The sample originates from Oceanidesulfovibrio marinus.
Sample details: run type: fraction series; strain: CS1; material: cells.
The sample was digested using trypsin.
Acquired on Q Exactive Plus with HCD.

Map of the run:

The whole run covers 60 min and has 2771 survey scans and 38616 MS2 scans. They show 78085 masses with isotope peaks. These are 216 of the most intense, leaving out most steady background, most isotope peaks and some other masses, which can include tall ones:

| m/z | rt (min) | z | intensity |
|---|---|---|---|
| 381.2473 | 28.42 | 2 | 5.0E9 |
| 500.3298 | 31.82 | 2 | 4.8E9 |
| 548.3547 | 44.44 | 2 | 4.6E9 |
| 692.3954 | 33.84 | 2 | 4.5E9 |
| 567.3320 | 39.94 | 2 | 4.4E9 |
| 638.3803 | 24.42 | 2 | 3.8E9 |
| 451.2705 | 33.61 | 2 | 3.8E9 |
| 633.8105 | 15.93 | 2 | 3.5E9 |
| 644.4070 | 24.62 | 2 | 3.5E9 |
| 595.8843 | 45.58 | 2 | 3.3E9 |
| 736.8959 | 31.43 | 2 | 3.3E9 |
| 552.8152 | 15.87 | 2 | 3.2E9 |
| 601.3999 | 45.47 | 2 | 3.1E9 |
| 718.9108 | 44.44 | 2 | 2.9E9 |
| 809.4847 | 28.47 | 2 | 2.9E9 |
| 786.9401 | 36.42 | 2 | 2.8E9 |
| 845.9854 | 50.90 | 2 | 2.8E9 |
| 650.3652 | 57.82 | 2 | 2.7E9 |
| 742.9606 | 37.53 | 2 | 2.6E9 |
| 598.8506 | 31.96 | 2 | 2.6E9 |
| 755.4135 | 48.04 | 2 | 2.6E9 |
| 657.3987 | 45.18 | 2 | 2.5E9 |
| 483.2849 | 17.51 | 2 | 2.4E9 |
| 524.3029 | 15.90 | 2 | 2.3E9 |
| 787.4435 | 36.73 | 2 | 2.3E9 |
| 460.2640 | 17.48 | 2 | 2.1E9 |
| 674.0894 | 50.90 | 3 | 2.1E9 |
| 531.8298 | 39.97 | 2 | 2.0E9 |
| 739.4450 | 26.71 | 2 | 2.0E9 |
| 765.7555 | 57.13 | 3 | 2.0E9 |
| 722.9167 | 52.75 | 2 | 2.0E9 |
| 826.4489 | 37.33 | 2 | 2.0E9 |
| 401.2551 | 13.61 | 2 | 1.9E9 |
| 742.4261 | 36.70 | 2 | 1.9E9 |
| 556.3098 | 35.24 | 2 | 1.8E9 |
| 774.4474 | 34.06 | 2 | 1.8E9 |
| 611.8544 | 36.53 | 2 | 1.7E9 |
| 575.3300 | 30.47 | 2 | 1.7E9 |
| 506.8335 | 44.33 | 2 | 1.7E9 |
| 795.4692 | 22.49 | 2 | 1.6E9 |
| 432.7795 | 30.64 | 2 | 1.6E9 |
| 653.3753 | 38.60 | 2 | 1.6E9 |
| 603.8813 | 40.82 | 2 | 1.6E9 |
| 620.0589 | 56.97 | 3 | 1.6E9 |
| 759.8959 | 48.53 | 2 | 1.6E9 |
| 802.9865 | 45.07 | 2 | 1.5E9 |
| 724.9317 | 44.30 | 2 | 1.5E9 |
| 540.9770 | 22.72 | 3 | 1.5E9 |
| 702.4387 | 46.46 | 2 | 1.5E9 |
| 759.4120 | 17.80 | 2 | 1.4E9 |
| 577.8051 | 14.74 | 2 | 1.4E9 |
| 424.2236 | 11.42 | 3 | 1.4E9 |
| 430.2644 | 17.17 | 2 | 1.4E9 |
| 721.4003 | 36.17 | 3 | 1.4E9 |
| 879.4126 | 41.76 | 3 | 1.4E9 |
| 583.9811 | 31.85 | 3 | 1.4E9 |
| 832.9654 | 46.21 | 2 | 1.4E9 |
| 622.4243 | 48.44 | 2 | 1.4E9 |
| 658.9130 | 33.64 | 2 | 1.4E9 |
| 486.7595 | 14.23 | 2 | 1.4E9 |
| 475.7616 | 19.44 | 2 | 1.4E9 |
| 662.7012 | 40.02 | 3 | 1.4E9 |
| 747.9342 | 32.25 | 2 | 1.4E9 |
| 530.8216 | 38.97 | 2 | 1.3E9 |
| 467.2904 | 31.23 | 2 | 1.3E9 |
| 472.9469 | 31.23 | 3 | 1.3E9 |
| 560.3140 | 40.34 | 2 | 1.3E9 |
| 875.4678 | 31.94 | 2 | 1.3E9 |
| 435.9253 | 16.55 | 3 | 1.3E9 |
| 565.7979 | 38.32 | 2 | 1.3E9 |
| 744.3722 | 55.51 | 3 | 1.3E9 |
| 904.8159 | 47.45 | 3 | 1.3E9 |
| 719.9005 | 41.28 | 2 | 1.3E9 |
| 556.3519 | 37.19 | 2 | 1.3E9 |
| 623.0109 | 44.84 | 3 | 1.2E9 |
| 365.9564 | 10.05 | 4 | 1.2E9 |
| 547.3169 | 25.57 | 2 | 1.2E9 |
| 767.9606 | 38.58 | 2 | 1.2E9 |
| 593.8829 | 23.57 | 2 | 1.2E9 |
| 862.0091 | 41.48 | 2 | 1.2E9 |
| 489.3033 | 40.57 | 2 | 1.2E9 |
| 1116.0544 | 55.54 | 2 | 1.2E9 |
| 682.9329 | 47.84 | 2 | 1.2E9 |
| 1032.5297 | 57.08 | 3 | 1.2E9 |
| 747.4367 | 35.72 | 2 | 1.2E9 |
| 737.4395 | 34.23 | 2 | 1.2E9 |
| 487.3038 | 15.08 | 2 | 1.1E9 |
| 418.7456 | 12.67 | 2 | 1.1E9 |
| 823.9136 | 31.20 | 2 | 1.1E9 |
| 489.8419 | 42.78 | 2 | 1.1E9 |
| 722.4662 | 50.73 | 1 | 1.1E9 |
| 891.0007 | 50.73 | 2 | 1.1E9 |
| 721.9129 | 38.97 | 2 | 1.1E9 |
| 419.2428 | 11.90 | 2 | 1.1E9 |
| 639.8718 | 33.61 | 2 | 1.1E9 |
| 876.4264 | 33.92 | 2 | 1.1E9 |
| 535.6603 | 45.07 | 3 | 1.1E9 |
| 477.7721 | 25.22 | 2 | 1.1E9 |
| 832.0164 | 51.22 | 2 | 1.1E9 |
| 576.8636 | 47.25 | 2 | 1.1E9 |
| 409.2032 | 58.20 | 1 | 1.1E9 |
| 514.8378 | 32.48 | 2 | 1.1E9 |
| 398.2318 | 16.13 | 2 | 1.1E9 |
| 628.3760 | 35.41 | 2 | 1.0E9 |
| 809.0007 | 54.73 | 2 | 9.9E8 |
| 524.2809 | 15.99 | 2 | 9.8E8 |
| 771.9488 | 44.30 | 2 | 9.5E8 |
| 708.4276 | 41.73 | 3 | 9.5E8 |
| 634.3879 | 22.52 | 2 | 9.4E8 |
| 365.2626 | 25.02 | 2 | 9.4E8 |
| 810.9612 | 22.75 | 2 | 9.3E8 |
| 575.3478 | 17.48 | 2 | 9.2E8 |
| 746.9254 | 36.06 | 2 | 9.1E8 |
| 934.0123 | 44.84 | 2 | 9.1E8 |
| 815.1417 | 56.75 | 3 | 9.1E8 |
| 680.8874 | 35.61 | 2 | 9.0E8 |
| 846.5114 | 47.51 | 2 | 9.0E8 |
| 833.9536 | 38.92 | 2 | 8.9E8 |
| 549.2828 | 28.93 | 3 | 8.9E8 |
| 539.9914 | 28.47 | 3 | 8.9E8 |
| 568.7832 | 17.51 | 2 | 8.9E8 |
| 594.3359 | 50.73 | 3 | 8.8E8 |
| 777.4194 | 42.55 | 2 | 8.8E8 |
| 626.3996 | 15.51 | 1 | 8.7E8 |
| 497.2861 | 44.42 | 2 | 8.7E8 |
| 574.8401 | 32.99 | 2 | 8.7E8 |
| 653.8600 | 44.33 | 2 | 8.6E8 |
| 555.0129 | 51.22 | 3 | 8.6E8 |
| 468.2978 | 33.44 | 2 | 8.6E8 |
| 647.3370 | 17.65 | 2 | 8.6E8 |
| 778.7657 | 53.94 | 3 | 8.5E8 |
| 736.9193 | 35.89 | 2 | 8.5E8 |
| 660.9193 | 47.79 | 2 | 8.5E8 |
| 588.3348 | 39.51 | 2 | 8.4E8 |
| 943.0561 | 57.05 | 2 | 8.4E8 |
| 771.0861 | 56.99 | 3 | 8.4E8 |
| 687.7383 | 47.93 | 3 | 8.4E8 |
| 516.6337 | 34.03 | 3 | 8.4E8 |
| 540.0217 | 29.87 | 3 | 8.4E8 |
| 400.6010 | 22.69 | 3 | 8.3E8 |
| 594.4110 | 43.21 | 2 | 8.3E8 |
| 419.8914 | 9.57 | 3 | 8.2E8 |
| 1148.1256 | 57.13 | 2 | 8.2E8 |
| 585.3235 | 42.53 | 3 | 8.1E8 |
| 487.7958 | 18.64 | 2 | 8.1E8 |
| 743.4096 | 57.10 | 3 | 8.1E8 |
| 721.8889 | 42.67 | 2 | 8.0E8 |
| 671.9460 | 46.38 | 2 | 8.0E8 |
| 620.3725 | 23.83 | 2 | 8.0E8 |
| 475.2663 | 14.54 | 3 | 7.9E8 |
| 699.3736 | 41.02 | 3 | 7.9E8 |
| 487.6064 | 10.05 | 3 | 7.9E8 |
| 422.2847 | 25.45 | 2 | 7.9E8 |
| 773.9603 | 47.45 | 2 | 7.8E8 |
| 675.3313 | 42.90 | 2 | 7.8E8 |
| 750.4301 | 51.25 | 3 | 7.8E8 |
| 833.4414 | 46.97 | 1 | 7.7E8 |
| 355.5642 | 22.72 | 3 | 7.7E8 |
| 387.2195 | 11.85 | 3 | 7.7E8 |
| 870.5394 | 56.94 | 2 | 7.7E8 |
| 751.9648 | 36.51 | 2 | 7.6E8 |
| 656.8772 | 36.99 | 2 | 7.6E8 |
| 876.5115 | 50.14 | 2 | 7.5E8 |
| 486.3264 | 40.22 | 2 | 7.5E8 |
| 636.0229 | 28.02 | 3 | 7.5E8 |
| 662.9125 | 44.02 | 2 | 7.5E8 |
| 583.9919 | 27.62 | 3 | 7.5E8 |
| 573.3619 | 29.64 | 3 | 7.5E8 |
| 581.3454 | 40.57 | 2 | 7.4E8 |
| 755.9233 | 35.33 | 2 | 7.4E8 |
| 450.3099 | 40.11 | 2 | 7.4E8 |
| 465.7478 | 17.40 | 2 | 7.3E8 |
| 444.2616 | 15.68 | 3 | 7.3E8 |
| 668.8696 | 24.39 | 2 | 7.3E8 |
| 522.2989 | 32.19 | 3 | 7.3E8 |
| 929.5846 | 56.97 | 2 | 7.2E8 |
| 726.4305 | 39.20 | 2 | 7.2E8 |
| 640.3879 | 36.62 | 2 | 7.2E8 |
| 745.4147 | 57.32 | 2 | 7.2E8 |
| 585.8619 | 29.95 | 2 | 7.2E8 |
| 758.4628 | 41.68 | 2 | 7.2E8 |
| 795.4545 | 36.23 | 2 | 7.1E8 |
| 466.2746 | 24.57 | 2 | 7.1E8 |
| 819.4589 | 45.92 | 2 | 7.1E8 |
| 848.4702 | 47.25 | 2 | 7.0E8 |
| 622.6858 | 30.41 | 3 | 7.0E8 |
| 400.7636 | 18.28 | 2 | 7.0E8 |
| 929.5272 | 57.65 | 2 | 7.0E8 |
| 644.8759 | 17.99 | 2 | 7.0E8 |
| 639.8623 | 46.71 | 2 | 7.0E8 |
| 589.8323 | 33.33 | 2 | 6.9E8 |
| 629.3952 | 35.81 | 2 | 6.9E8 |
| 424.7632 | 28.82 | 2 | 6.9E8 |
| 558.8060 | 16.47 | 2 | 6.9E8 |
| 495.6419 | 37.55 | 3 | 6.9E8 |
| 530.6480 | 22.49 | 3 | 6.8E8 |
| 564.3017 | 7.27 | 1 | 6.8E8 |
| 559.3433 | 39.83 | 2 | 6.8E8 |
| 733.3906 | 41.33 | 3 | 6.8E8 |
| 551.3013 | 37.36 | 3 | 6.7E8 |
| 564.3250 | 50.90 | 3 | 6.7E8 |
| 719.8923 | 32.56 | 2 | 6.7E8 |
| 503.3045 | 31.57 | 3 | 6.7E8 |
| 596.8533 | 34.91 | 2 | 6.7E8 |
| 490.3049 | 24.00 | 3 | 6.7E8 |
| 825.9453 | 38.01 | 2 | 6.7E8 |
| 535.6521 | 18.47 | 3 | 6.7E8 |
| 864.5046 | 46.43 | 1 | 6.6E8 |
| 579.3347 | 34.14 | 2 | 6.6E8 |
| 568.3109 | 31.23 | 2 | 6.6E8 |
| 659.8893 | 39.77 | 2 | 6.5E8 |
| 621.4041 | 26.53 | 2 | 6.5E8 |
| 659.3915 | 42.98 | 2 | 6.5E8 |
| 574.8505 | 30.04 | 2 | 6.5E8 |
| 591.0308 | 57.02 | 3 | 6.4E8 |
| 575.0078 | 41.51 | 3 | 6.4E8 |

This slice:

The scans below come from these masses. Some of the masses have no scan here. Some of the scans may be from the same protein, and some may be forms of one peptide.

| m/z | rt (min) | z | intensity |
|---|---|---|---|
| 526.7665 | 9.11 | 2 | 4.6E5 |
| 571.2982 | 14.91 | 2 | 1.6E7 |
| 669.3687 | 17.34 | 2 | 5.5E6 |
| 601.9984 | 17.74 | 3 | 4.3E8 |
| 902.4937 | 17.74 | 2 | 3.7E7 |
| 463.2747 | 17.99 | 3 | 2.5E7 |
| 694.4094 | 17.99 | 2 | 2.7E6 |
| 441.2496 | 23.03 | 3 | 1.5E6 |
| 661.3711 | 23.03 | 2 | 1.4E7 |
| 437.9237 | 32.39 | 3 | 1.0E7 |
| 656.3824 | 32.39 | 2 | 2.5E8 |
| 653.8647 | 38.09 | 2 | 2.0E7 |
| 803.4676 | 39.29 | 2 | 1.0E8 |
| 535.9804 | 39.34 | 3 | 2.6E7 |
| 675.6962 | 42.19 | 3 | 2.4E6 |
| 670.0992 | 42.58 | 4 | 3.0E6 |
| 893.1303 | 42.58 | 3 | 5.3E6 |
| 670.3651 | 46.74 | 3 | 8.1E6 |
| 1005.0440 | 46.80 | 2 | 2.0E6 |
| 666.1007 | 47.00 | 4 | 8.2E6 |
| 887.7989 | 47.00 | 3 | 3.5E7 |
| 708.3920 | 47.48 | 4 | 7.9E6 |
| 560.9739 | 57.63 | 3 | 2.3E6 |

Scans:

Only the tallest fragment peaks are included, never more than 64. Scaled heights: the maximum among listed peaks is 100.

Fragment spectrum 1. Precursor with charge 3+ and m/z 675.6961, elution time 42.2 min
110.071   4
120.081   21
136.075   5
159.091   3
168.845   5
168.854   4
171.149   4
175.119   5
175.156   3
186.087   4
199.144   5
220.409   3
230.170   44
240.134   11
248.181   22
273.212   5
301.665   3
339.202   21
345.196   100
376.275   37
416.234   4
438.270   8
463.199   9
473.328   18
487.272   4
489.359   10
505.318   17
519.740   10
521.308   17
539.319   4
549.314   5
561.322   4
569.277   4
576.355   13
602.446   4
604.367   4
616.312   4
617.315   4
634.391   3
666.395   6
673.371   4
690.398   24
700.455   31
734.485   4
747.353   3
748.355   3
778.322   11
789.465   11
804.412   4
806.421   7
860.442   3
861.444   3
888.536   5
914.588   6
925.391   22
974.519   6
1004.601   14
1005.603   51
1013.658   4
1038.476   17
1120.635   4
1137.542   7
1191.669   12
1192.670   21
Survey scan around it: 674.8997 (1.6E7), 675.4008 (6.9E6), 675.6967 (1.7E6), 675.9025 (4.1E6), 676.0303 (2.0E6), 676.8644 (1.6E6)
Assignment: [+229.1629]-M[+15.9949]DNGDFIVVVNAEK[+229.1629] (0.98)
Protein: Large ribosomal subunit protein uL13 (rplM, A0A6P1ZMX9)
Assignments: 376.275 is y1, 505.318 is y2, 576.355 is y3, 690.398 is y4, 789.465 is y5, 888.536 is y6, 778.322 is b5, 925.391 is b6, 1038.476 is b7, 1137.542 is b8, 673.371 is y4-NH3, 120.081 is imm. F, 230.170 is intact tag

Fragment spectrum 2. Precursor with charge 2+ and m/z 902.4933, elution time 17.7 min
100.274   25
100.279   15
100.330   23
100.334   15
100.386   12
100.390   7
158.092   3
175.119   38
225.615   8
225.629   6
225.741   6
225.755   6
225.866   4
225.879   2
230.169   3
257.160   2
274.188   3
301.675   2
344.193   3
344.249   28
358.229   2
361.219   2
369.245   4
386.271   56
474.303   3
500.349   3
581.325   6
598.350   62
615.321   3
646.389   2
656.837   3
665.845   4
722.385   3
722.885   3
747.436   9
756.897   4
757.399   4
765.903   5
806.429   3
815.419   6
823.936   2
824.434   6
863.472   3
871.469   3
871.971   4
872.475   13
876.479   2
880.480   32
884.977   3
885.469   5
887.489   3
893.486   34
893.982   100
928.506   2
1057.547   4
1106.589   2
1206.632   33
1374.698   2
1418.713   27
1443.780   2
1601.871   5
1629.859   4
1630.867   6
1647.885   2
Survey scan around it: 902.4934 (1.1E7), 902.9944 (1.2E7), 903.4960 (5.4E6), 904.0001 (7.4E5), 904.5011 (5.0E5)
Assignment: [+229.1629]-RPDTTQETATLSVR (0.99)
Protein: Citrate synthase (E8L03_18340, A0ABX6NME2)
Assignments: 175.119 is y1, 274.188 is y2, 361.219 is y3, 474.303 is y4, 646.389 is y6, 747.436 is y7, 876.479 is y8, 1206.632 is y11, 1418.713 is y13, 386.271 is b1, 598.350 is b3, 928.506 is b6, 1057.547 is b7, 615.321 is b9++, 665.845 is b10++, 722.385 is b11++, 765.903 is b12++, 1629.859 is b13, 158.092 is y1-NH3, 257.160 is y2-NH3, 344.193 is y3-NH3, 581.325 is b3-NH3, 656.837 is b10-H2O++, 756.897 is b12-H2O++, 806.429 is b13-H2O++, 1601.871 is a13, 893.486 is precursor-H2O++, 893.982 is precursor-NH3++, 230.169 is intact tag, 722.885 is b11++ isotope, 757.399 is b12-H2O++ isotope, 1630.867 is b13 isotope

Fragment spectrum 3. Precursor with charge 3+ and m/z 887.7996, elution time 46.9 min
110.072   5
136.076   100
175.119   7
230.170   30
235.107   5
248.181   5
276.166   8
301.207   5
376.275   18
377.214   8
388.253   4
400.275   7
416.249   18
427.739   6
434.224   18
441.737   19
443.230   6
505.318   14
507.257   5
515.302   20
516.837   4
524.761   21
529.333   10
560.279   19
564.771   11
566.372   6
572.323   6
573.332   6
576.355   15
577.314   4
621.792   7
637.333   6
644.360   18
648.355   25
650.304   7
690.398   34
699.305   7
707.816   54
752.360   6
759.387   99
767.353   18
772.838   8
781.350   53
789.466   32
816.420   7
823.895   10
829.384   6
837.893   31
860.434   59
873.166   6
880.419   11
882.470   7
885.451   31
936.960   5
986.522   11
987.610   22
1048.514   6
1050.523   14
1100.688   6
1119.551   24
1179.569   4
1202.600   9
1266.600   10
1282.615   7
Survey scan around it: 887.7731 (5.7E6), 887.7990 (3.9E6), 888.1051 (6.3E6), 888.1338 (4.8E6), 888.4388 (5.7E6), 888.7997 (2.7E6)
Compared with scan 1, this peptide measures about 636.31 Da heavier. Shared peaks include scan 1's y1, y2, y3, y4 and y5.
Assignment: [+229.1629]-AEFAPHMDNGDFIVVVNAEK[+229.1629] (0.99)
Protein: Large ribosomal subunit protein uL13 (rplM, A0A6P1ZMX9)
Assignments: 376.275 is y1, 505.318 is y2, 576.355 is y3, 690.398 is y4, 789.466 is y5, 987.610 is y7, 1100.688 is y8, 301.207 is b1, 577.314 is b3, 648.355 is b4, 882.470 is b6, 441.737 is b6++, 507.257 is b7++, 564.771 is b8++, 621.792 is b9++, 650.304 is b10++, 707.816 is b11++, 781.350 is b12++, 837.893 is b13++, 936.960 is b15++, 816.420 is y13-NH3++, 699.305 is b11-NH3++, 772.838 is b12-NH3++, 829.384 is b13-NH3++, 110.072 is imm. H, 230.170 is intact tag

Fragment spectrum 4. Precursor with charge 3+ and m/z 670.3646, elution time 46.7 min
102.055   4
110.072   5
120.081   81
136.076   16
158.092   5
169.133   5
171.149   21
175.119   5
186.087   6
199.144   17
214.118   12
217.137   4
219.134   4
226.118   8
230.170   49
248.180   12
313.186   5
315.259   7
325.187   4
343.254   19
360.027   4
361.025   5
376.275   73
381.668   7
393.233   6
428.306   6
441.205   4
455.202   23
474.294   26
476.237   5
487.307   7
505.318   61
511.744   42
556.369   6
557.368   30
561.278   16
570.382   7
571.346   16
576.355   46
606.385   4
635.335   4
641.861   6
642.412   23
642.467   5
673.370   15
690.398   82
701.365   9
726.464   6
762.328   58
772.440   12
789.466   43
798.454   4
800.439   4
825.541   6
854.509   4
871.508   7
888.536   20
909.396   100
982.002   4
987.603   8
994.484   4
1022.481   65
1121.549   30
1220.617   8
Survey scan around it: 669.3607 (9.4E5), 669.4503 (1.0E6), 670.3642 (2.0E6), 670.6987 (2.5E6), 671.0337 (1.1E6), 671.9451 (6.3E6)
Against scan 1, the neutral mass is about 15.99 Da lighter. Recurring here: that scan's y1, y2, y3, y4, y5 and y6. Shifted by that mass: that scan's b5 to 762.328, b6 to 909.396, b7 to 1022.481, b8 to 1121.549.
Assignment: [+229.1629]-MDNGDFIVVVNAEK[+229.1629] (0.99)
Protein: Large ribosomal subunit protein uL13 (rplM, A0A6P1ZMX9)
Assignments: 376.275 is y1, 505.318 is y2, 576.355 is y3, 690.398 is y4, 789.466 is y5, 888.536 is y6, 987.603 is y7, 476.237 is b2, 762.328 is b5, 909.396 is b6, 1022.481 is b7, 1121.549 is b8, 1220.617 is b9, 487.307 is y2-H2O, 673.370 is y4-NH3, 772.440 is y5-NH3, 871.508 is y6-NH3, 994.484 is a7, 158.092 is internal NA-CO, 171.149 is internal VV-CO, 186.087 is internal NA, 199.144 is internal VV, 214.118 is internal VN, 313.186 is internal VVN, 102.055 is imm. E, 120.081 is imm. F, 230.170 is intact tag

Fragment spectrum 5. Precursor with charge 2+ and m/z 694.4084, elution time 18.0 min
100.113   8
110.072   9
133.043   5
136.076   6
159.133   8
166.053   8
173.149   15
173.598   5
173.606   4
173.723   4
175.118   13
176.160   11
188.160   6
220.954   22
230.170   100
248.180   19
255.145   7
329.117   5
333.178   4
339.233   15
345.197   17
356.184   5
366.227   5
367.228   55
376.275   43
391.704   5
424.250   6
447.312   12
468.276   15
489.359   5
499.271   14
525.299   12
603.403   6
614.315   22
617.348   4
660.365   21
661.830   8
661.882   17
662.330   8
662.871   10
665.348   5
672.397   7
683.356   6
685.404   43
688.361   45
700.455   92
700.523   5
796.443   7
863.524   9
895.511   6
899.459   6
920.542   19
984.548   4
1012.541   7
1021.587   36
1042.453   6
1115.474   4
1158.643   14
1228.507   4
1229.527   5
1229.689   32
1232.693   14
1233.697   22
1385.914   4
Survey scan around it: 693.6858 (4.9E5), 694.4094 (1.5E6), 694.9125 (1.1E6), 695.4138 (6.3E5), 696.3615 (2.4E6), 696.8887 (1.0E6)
Assignment: [+229.1629]-HTGYPGGIK[+229.1629] (0.99)
Protein: Large ribosomal subunit protein uL13 (rplM, A0A6P1ZMX9)
Assignments: 376.275 is y1, 489.359 is y2, 603.403 is y4, 700.455 is y5, 863.524 is y6, 920.542 is y7, 1021.587 is y8, 367.228 is b1, 468.276 is b2, 525.299 is b3, 688.361 is b4, 899.459 is b7, 1012.541 is b8, 339.233 is a1, 660.365 is a4, 984.548 is a8, 685.404 is precursor-H2O++, 110.072 is imm. H, 136.076 is imm. Y, 230.170 is intact tag

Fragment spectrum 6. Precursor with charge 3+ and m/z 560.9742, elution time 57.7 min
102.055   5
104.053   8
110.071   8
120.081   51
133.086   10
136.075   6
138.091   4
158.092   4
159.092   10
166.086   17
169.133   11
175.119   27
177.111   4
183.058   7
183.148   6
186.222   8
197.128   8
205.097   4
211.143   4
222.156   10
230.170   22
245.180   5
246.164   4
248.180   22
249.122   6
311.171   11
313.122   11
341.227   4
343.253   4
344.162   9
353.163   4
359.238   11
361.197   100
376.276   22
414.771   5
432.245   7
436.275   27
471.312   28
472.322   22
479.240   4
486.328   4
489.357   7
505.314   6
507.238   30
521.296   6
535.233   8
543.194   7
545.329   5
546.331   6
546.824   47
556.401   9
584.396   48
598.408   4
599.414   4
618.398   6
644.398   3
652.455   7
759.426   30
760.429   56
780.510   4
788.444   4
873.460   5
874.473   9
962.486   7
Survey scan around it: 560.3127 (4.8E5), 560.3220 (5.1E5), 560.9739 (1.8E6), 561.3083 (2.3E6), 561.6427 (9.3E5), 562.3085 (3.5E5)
Assignment: [+229.1629]-ALGIPVNMFPVM[+15.9949]F (0.35) or [+229.1629]-ALGIPVNM[+15.9949]FPVMF (0.15)
Protein: Citrate synthase (E8L03_18340, A0ABX6NME2), if the peptide is right
Assignments for the first candidate: 166.086 is y1, 313.122 is y2, 471.312 is b3, 584.396 is b4, 780.510 is b6, 249.122 is y2-CH4SO, 556.401 is a4, 104.053 is imm. M, 120.081 is imm. F, 230.170 is intact tag

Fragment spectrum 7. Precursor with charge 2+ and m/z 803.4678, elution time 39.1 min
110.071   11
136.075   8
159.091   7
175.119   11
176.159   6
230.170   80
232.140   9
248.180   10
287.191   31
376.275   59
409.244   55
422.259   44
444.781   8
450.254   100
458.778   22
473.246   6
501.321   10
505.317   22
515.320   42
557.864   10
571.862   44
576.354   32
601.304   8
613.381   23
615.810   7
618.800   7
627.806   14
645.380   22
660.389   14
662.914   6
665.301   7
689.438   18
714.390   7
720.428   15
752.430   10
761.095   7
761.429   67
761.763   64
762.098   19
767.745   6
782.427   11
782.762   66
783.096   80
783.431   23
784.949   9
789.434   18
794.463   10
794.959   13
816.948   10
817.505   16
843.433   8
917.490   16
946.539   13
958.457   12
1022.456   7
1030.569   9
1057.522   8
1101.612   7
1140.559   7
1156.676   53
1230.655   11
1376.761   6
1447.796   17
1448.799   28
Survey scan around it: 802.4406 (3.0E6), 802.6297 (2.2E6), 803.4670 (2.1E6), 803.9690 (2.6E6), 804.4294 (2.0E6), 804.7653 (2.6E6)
Assignment: [+229.1629]-GYPIEQLAEK[+229.1629] (0.99)
Protein: Citrate synthase (E8L03_18340, A0ABX6NME2)
Assignments: 376.275 is y1, 505.317 is y2, 576.354 is y3, 689.438 is y4, 946.539 is y6, 1156.676 is y8, 287.191 is b1, 450.254 is b2, 660.389 is b4, 789.434 is b5, 917.490 is b6, 1030.569 is b7, 1101.612 is b8, 1230.655 is b9, 422.259 is a2, 794.463 is precursor-H2O++, 794.959 is precursor-NH3++, 136.075 is imm. Y, 230.170 is intact tag

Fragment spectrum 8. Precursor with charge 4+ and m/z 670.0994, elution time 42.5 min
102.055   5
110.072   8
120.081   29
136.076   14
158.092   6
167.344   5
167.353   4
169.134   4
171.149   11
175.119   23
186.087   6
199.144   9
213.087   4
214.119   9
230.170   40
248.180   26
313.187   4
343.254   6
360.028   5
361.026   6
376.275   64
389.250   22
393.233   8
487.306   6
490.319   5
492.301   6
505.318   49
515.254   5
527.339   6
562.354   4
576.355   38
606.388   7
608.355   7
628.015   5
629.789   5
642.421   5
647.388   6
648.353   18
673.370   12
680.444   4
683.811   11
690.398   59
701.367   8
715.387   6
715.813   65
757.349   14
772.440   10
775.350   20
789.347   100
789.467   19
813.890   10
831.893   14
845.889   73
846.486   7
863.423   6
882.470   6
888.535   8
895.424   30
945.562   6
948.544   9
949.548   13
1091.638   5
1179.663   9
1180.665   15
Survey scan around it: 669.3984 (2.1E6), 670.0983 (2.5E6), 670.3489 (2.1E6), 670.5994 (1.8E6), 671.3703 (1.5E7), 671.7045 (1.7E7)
Compared with scan 3, the neutral mass is about 15.99 Da heavier. Shared peaks include scan 3's b4, b6, y1, y2, y3, y4 and y5. Moved by the same mass, divided by the ion's charge: scan 3's b7++ to 515.254, b9++ to 629.789, b11++ to 715.813, b12++ to 789.347, b13++ to 845.889.
Assignment: [+229.1629]-AEFAPHM[+15.9949]DNGDFIVVVNAEK[+229.1629] (0.99)
Protein: Large ribosomal subunit protein uL13 (rplM, A0A6P1ZMX9)
Assignments: 376.275 is y1, 505.318 is y2, 576.355 is y3, 690.398 is y4, 789.467 is y5, 888.535 is y6, 648.353 is b4, 882.470 is b6, 515.254 is b7++, 629.789 is b9++, 715.813 is b11++, 789.347 is b12++, 845.889 is b13++, 895.424 is b14++, 487.306 is y2-H2O, 673.370 is y4-NH3, 772.440 is y5-NH3, 158.092 is internal NA-CO, 171.149 is internal VV-CO, 186.087 is internal NA, 199.144 is internal VV, 214.119 is internal VN, 313.187 is internal VVN, 102.055 is imm. E, 110.072 is imm. H, 120.081 is imm. F, 230.170 is intact tag

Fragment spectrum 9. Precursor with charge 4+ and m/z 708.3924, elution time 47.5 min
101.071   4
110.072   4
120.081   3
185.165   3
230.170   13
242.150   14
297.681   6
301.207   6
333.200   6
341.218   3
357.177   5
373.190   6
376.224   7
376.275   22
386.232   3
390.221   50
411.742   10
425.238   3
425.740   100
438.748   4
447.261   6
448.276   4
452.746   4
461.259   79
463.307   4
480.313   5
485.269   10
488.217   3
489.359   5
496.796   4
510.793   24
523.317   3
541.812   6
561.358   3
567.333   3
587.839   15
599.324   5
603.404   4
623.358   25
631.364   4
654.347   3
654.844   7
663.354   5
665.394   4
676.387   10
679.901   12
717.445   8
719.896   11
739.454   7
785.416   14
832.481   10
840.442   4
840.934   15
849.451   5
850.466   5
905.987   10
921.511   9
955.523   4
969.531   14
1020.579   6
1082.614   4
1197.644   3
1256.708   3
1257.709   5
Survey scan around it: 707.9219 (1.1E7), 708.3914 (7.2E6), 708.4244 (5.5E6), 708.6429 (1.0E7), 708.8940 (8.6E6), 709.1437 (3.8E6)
Assignment: [+229.1629]-LHGGANAAVIQMLQDIHDNNIK[+229.1629] (0.99)
Protein: Citrate synthase (E8L03_18340, A0ABX6NME2)
Assignments: 376.275 is y1, 489.359 is y2, 603.404 is y3, 717.445 is y4, 969.531 is y6, 485.269 is y6++, 1082.614 is y7, 541.812 is y7++, 1197.644 is y8, 599.324 is y8++, 663.354 is y9++, 719.896 is y10++, 785.416 is y11++, 849.451 is y12++, 905.987 is y13++, 955.523 is y14++, 480.313 is b2, 297.681 is b4++, 665.394 is b5, 333.200 is b5++, 390.221 is b6++, 850.466 is b7, 425.740 is b7++, 921.511 is b8, 461.259 is b8++, 1020.579 is b9, 510.793 is b9++, 567.333 is b10++, 631.364 is b11++, 654.347 is y9-H2O++, 654.844 is y9-NH3++, 840.442 is y12-H2O++, 840.934 is y12-NH3++, 452.746 is b8-NH3++, 242.150 is internal IQ, 341.218 is internal VIQ, 357.177 is internal LQD, 373.190 is internal IQM, 488.217 is internal MLQD, 101.071 is imm. Q, 110.072 is imm. H, 230.170 is intact tag

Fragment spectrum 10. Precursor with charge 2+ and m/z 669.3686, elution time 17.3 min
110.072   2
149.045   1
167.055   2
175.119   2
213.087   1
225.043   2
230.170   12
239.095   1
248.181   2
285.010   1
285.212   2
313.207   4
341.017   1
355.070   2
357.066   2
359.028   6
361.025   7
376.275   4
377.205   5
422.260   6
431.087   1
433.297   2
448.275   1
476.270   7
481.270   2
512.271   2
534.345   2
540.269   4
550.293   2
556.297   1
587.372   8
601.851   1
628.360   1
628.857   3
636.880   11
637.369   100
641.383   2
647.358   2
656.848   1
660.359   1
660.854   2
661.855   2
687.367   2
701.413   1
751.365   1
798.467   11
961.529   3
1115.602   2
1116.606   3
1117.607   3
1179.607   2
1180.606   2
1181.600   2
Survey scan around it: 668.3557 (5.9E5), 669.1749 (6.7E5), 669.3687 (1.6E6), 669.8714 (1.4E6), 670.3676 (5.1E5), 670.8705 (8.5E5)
Assignment: [+229.1629]-M[+15.9949]YPNPNK[+229.1629] (0.99)
Protein: Citrate synthase (E8L03_18340, A0ABX6NME2)
Assignments: 376.275 is y1, 587.372 is y3, 701.413 is y4, 798.467 is y5, 961.529 is y6, 481.270 is y6++, 377.205 is b1, 540.269 is b2, 751.365 is b4, 476.270 is b2-CH4SO, 687.367 is b4-CH4SO, 512.271 is a2, 637.369 is precursor-CH4SO++, 660.359 is precursor-H2O++, 660.854 is precursor-NH3++, 230.170 is intact tag

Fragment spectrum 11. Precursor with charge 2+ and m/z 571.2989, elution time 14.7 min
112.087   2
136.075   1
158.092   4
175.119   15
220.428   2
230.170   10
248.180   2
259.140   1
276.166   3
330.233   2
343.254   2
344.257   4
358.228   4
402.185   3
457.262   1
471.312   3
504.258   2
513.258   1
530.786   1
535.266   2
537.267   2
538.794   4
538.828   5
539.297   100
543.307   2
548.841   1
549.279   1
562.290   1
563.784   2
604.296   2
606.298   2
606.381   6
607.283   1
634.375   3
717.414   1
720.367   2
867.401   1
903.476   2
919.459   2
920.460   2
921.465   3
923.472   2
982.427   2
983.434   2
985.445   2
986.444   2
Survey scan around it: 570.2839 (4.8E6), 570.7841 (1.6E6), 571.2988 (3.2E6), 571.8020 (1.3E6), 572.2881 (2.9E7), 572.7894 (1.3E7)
Assignment: [+229.1629]-QLYM[+15.9949]GER (0.99)
Protein: Citrate synthase (E8L03_18340, A0ABX6NME2)
Assignments: 175.119 is y1, 358.228 is b1, 471.312 is b2, 634.375 is b3, 158.092 is y1-NH3, 607.283 is y5-CH4SO, 720.367 is y6-CH4SO, 717.414 is b4-CH4SO, 903.476 is b6-CH4SO, 330.233 is a1, 606.381 is a3, 539.297 is precursor-CH4SO++, 562.290 is precursor-H2O++, 112.087 is imm. R-NH3, 136.075 is imm. Y, 230.170 is intact tag

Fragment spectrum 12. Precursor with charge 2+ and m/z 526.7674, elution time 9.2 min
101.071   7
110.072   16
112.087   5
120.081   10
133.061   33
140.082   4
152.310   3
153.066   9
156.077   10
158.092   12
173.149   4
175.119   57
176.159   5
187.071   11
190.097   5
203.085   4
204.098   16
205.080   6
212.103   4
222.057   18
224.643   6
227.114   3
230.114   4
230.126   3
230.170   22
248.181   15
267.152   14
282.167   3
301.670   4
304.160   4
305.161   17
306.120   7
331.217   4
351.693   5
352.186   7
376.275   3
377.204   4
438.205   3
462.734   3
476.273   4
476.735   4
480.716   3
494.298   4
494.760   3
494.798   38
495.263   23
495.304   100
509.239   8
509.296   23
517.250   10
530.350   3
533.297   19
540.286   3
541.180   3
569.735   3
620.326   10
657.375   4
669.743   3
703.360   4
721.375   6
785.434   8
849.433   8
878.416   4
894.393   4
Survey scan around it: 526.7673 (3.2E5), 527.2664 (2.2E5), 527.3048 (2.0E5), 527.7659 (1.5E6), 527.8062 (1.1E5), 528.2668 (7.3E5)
Assignment: [+229.1629]-M[+15.9949]VGSTQAN (0.99)
Protein: Citrate synthase (E8L03_18340, A0ABX6NME2)
Assignments: 133.061 is y1, 204.098 is y2, 377.204 is b1, 476.273 is b2, 533.297 is b3, 620.326 is b4, 721.375 is b5, 849.433 is b6, 187.071 is y2-NH3, 657.375 is b5-CH4SO, 703.360 is b5-H2O, 785.434 is b6-CH4SO, 101.071 is imm. Q, 230.170 is intact tag

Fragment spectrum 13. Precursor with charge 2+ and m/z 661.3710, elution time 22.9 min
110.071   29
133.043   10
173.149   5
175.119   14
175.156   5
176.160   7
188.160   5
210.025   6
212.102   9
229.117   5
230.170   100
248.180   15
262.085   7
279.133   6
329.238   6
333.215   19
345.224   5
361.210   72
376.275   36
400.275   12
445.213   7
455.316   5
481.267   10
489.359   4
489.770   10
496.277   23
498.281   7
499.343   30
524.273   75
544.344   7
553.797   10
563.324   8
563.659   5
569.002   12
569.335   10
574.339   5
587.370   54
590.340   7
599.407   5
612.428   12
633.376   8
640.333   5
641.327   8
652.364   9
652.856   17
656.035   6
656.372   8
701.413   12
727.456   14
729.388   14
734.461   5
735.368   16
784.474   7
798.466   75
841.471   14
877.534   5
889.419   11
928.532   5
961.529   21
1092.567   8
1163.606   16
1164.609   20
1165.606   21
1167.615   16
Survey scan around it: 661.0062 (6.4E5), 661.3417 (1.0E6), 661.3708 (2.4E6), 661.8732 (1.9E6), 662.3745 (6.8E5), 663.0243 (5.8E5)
Compared with scan 10, this peptide measures about 16.00 Da lighter. Shared peaks include that scan's y1, y3, y4, y5, y6 and y6++. Moved by the same mass: scan 10's b1 to 361.210, b2 to 524.273, b4 to 735.368.
Assignment: [+229.1629]-MYPNPNK[+229.1629] (0.95)
Protein: Citrate synthase (E8L03_18340, A0ABX6NME2)
Assignments: 376.275 is y1, 587.370 is y3, 701.413 is y4, 798.466 is y5, 961.529 is y6, 481.267 is y6++, 361.210 is b1, 524.273 is b2, 735.368 is b4, 333.215 is a1, 496.277 is a2, 652.364 is precursor-H2O++, 652.856 is precursor-NH3++, 212.102 is internal PN, 230.170 is intact tag

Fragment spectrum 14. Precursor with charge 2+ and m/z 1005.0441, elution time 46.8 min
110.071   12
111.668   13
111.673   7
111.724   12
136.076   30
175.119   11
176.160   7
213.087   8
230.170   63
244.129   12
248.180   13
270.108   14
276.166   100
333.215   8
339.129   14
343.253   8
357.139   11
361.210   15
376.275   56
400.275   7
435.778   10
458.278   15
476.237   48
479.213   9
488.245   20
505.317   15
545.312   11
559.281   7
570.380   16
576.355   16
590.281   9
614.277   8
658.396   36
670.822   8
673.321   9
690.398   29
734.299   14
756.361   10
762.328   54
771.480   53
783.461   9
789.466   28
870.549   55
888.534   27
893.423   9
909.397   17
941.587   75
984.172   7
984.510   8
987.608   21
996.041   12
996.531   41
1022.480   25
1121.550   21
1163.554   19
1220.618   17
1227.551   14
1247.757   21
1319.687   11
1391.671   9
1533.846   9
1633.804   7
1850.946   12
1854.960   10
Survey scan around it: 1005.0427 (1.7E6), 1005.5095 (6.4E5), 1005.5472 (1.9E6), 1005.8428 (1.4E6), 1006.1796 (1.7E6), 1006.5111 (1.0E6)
The same neutral mass as scan 4, in a different charge state and at about the same time. Shared peaks include scan 4's b9, y1, y2, y3, y4, y5, y6 and y7.
Assignment: [+229.1629]-MDNGDFIVVVNAEK[+229.1629] (0.99)
Protein: Large ribosomal subunit protein uL13 (rplM, A0A6P1ZMX9)
Assignments: 376.275 is y1, 505.317 is y2, 576.355 is y3, 690.398 is y4, 789.466 is y5, 888.534 is y6, 987.608 is y7, 1247.757 is y9, 1533.846 is y12, 361.210 is b1, 476.237 is b2, 590.281 is b3, 762.328 is b5, 909.397 is b6, 1022.480 is b7, 1121.550 is b8, 1220.618 is b9, 1319.687 is b10, 1633.804 is b13, 333.215 is a1, 996.041 is precursor-H2O++, 996.531 is precursor-NH3++, 230.170 is intact tag

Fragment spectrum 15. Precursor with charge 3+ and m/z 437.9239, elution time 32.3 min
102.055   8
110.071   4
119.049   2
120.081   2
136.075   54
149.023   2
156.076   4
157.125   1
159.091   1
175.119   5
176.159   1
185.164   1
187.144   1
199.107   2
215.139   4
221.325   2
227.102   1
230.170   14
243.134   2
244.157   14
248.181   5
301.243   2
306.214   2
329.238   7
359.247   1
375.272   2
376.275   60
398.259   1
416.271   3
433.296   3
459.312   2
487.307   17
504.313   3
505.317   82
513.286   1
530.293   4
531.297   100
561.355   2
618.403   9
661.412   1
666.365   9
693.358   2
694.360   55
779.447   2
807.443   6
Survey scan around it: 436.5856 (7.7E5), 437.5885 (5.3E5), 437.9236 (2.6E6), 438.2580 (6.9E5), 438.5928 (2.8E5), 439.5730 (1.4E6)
Assignment: [+229.1629]-VSDYLEK[+229.1629] (0.95)
Protein: Citrate synthase (E8L03_18340, A0ABX6NME2)
Assignments: 376.275 is y1, 505.317 is y2, 618.403 is y3, 329.238 is b1, 416.271 is b2, 531.297 is b3, 694.360 is b4, 807.443 is b5, 359.247 is y1-NH3, 487.307 is y2-H2O, 244.157 is y2-H2O++, 398.259 is b2-H2O, 513.286 is b3-H2O, 301.243 is a1, 666.365 is a4, 779.447 is a5, 215.139 is internal LE-CO, 243.134 is internal LE, 102.055 is imm. E, 136.075 is imm. Y, 230.170 is intact tag

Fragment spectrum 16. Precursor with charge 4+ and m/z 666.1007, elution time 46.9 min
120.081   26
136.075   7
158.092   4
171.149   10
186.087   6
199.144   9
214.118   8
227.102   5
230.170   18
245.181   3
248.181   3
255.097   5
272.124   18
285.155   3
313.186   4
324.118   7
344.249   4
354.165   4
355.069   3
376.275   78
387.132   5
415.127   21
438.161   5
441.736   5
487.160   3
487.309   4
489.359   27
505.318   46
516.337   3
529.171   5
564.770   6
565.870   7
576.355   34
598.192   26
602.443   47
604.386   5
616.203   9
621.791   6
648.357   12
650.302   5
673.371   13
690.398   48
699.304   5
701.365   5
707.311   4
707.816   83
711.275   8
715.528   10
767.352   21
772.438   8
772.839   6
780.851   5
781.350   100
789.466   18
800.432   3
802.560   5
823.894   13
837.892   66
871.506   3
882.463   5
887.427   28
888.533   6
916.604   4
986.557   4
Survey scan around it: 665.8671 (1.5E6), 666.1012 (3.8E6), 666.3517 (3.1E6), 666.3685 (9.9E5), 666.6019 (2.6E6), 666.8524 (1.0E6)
The same neutral mass as scan 3, at another charge and at about the same time. Shared peaks include scan 3's b11++, b12++, b13++, y1, y2, y3, y4 and y5.
Assignment: [+229.1629]-AEFAPHMDNGDFIVVVNAEK[+229.1629] (0.99)
Protein: Large ribosomal subunit protein uL13 (rplM, A0A6P1ZMX9)
Assignments: 376.275 is y1, 505.318 is y2, 576.355 is y3, 690.398 is y4, 789.466 is y5, 888.533 is y6, 648.357 is b4, 882.463 is b6, 441.736 is b6++, 564.770 is b8++, 621.791 is b9++, 650.302 is b10++, 707.816 is b11++, 781.350 is b12++, 837.892 is b13++, 887.427 is b14++, 487.309 is y2-H2O, 673.371 is y4-NH3, 772.438 is y5-NH3, 871.506 is y6-NH3, 699.304 is b11-NH3++, 772.839 is b12-NH3++, 158.092 is internal NA-CO, 171.149 is internal VV-CO, 186.087 is internal NA, 199.144 is internal VV, 214.118 is internal VN, 285.155 is internal VNA, 313.186 is internal VVN, 120.081 is imm. F, 230.170 is intact tag

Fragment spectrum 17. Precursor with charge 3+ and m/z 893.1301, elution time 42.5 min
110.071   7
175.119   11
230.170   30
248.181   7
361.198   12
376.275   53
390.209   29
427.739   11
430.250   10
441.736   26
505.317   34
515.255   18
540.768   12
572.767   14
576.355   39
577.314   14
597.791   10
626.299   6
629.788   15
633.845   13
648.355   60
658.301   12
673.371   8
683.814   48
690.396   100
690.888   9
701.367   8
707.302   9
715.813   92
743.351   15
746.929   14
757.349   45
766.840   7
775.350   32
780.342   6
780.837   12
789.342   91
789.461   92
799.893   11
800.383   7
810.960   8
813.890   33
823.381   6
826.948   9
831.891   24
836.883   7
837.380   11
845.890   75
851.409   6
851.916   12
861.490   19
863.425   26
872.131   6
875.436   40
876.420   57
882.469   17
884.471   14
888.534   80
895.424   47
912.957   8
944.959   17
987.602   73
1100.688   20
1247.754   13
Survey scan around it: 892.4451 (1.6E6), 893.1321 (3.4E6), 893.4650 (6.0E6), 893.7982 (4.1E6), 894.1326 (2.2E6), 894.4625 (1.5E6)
Same neutral mass as scan 8, at another charge and at about the same time. The peaks in common include that scan's b13++, b14++, y1, y2, y3, y4, y5 and y6.
Assignment: [+229.1629]-AEFAPHM[+15.9949]DNGDFIVVVNAEK[+229.1629] (0.99)
Protein: Large ribosomal subunit protein uL13 (rplM, A0A6P1ZMX9)
Assignments: 376.275 is y1, 505.317 is y2, 576.355 is y3, 690.396 is y4, 789.461 is y5, 888.534 is y6, 987.602 is y7, 1100.688 is y8, 1247.754 is y9, 430.250 is b2, 577.314 is b3, 648.355 is b4, 882.469 is b6, 441.736 is b6++, 515.255 is b7++, 572.767 is b8++, 629.788 is b9++, 658.301 is b10++, 715.813 is b11++, 789.342 is b12++, 845.890 is b13++, 895.424 is b14++, 944.959 is b15++, 673.371 is y4-NH3, 707.302 is b11-NH3++, 780.342 is b12-H2O++, 780.837 is b12-NH3++, 836.883 is b13-H2O++, 837.380 is b13-NH3++, 110.071 is imm. H, 230.170 is intact tag

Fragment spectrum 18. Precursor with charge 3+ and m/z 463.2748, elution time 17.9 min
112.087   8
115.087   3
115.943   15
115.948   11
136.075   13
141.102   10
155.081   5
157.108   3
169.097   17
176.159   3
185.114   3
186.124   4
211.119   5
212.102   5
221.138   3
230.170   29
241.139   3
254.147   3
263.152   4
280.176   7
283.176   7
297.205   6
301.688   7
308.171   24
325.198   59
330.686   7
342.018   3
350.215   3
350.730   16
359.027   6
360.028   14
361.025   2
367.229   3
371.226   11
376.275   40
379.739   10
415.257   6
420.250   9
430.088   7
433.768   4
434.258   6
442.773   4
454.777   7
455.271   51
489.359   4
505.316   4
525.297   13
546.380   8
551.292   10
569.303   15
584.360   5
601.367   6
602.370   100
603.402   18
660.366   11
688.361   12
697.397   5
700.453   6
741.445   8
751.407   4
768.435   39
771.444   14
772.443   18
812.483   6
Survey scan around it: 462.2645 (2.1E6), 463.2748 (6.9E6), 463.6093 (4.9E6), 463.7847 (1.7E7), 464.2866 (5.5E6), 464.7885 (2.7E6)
Same neutral mass as scan 5, in a different charge state and at about the same time. Shared peaks include scan 5's b1, b3, b4, y1, y2, y4 and y5.
Assignment: [+229.1629]-HTGYPGGIK[+229.1629] (0.99)
Protein: Large ribosomal subunit protein uL13 (rplM, A0A6P1ZMX9)
Assignments: 376.275 is y1, 489.359 is y2, 546.380 is y3, 603.402 is y4, 700.453 is y5, 350.730 is y5++, 367.229 is b1, 525.297 is b3, 263.152 is b3++, 688.361 is b4, 254.147 is b3-H2O++, 660.366 is a4, 136.075 is imm. Y, 230.170 is intact tag

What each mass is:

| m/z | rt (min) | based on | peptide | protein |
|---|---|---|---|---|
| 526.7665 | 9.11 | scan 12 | [+229.1629]-M[+15.9949]VGSTQAN | Citrate synthase (A0ABX6NME2) |
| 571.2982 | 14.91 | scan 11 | [+229.1629]-QLYM[+15.9949]GER | Citrate synthase (A0ABX6NME2) |
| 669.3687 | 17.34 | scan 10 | [+229.1629]-M[+15.9949]YPNPNK[+229.1629] | Citrate synthase (A0ABX6NME2) |
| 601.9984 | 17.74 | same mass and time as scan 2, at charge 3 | [+229.1629]-RPDTTQETATLSVR | Citrate synthase (A0ABX6NME2) |
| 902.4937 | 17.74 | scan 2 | [+229.1629]-RPDTTQETATLSVR | Citrate synthase (A0ABX6NME2) |
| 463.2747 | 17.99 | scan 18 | [+229.1629]-HTGYPGGIK[+229.1629] | rplM |
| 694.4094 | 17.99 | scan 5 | [+229.1629]-HTGYPGGIK[+229.1629] | rplM |
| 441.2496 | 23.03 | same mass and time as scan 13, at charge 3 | [+229.1629]-MYPNPNK[+229.1629] | Citrate synthase (A0ABX6NME2) |
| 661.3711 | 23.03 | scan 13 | [+229.1629]-MYPNPNK[+229.1629] | Citrate synthase (A0ABX6NME2) |
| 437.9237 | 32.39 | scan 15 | [+229.1629]-VSDYLEK[+229.1629] | Citrate synthase (A0ABX6NME2) |
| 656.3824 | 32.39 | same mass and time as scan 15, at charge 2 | [+229.1629]-VSDYLEK[+229.1629] | Citrate synthase (A0ABX6NME2) |
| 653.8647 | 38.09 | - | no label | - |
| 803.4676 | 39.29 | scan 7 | [+229.1629]-GYPIEQLAEK[+229.1629] | Citrate synthase (A0ABX6NME2) |
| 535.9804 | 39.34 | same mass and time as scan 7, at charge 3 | [+229.1629]-GYPIEQLAEK[+229.1629] | Citrate synthase (A0ABX6NME2) |
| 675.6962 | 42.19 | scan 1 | [+229.1629]-M[+15.9949]DNGDFIVVVNAEK[+229.1629] | rplM |
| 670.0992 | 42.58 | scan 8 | [+229.1629]-AEFAPHM[+15.9949]DNGDFIVVVNAEK[+229.1629] | rplM |
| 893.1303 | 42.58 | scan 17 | [+229.1629]-AEFAPHM[+15.9949]DNGDFIVVVNAEK[+229.1629] | rplM |
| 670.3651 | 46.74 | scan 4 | [+229.1629]-MDNGDFIVVVNAEK[+229.1629] | rplM |
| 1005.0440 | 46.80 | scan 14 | [+229.1629]-MDNGDFIVVVNAEK[+229.1629] | rplM |
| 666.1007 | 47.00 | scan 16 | [+229.1629]-AEFAPHMDNGDFIVVVNAEK[+229.1629] | rplM |
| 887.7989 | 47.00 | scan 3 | [+229.1629]-AEFAPHMDNGDFIVVVNAEK[+229.1629] | rplM |
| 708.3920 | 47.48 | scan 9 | [+229.1629]-LHGGANAAVIQMLQDIHDNNIK[+229.1629] | Citrate synthase (A0ABX6NME2) |
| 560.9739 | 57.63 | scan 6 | [+229.1629]-ALGIPVNMFPVM[+15.9949]F (only a guess) | Citrate synthase (A0ABX6NME2), if the peptide is right |

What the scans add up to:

- Scans 1, 3, 4, 5, 8, 14, 16, 17 and 18: 3 peptides of Large ribosomal subunit protein uL13 (rplM, A0A6P1ZMX9). These scans cover residues 42-61 and 77-85 of its 142 residues.
- Scans 2, 7, 9, 10, 11, 12, 13 and 15: 7 peptides of Citrate synthase (E8L03_18340, A0ABX6NME2). These scans cover residues 5-18, 78-87, 193-199, 248-255, 271-299 and 418-424 of its 434 residues. Scan 6 may belong here too.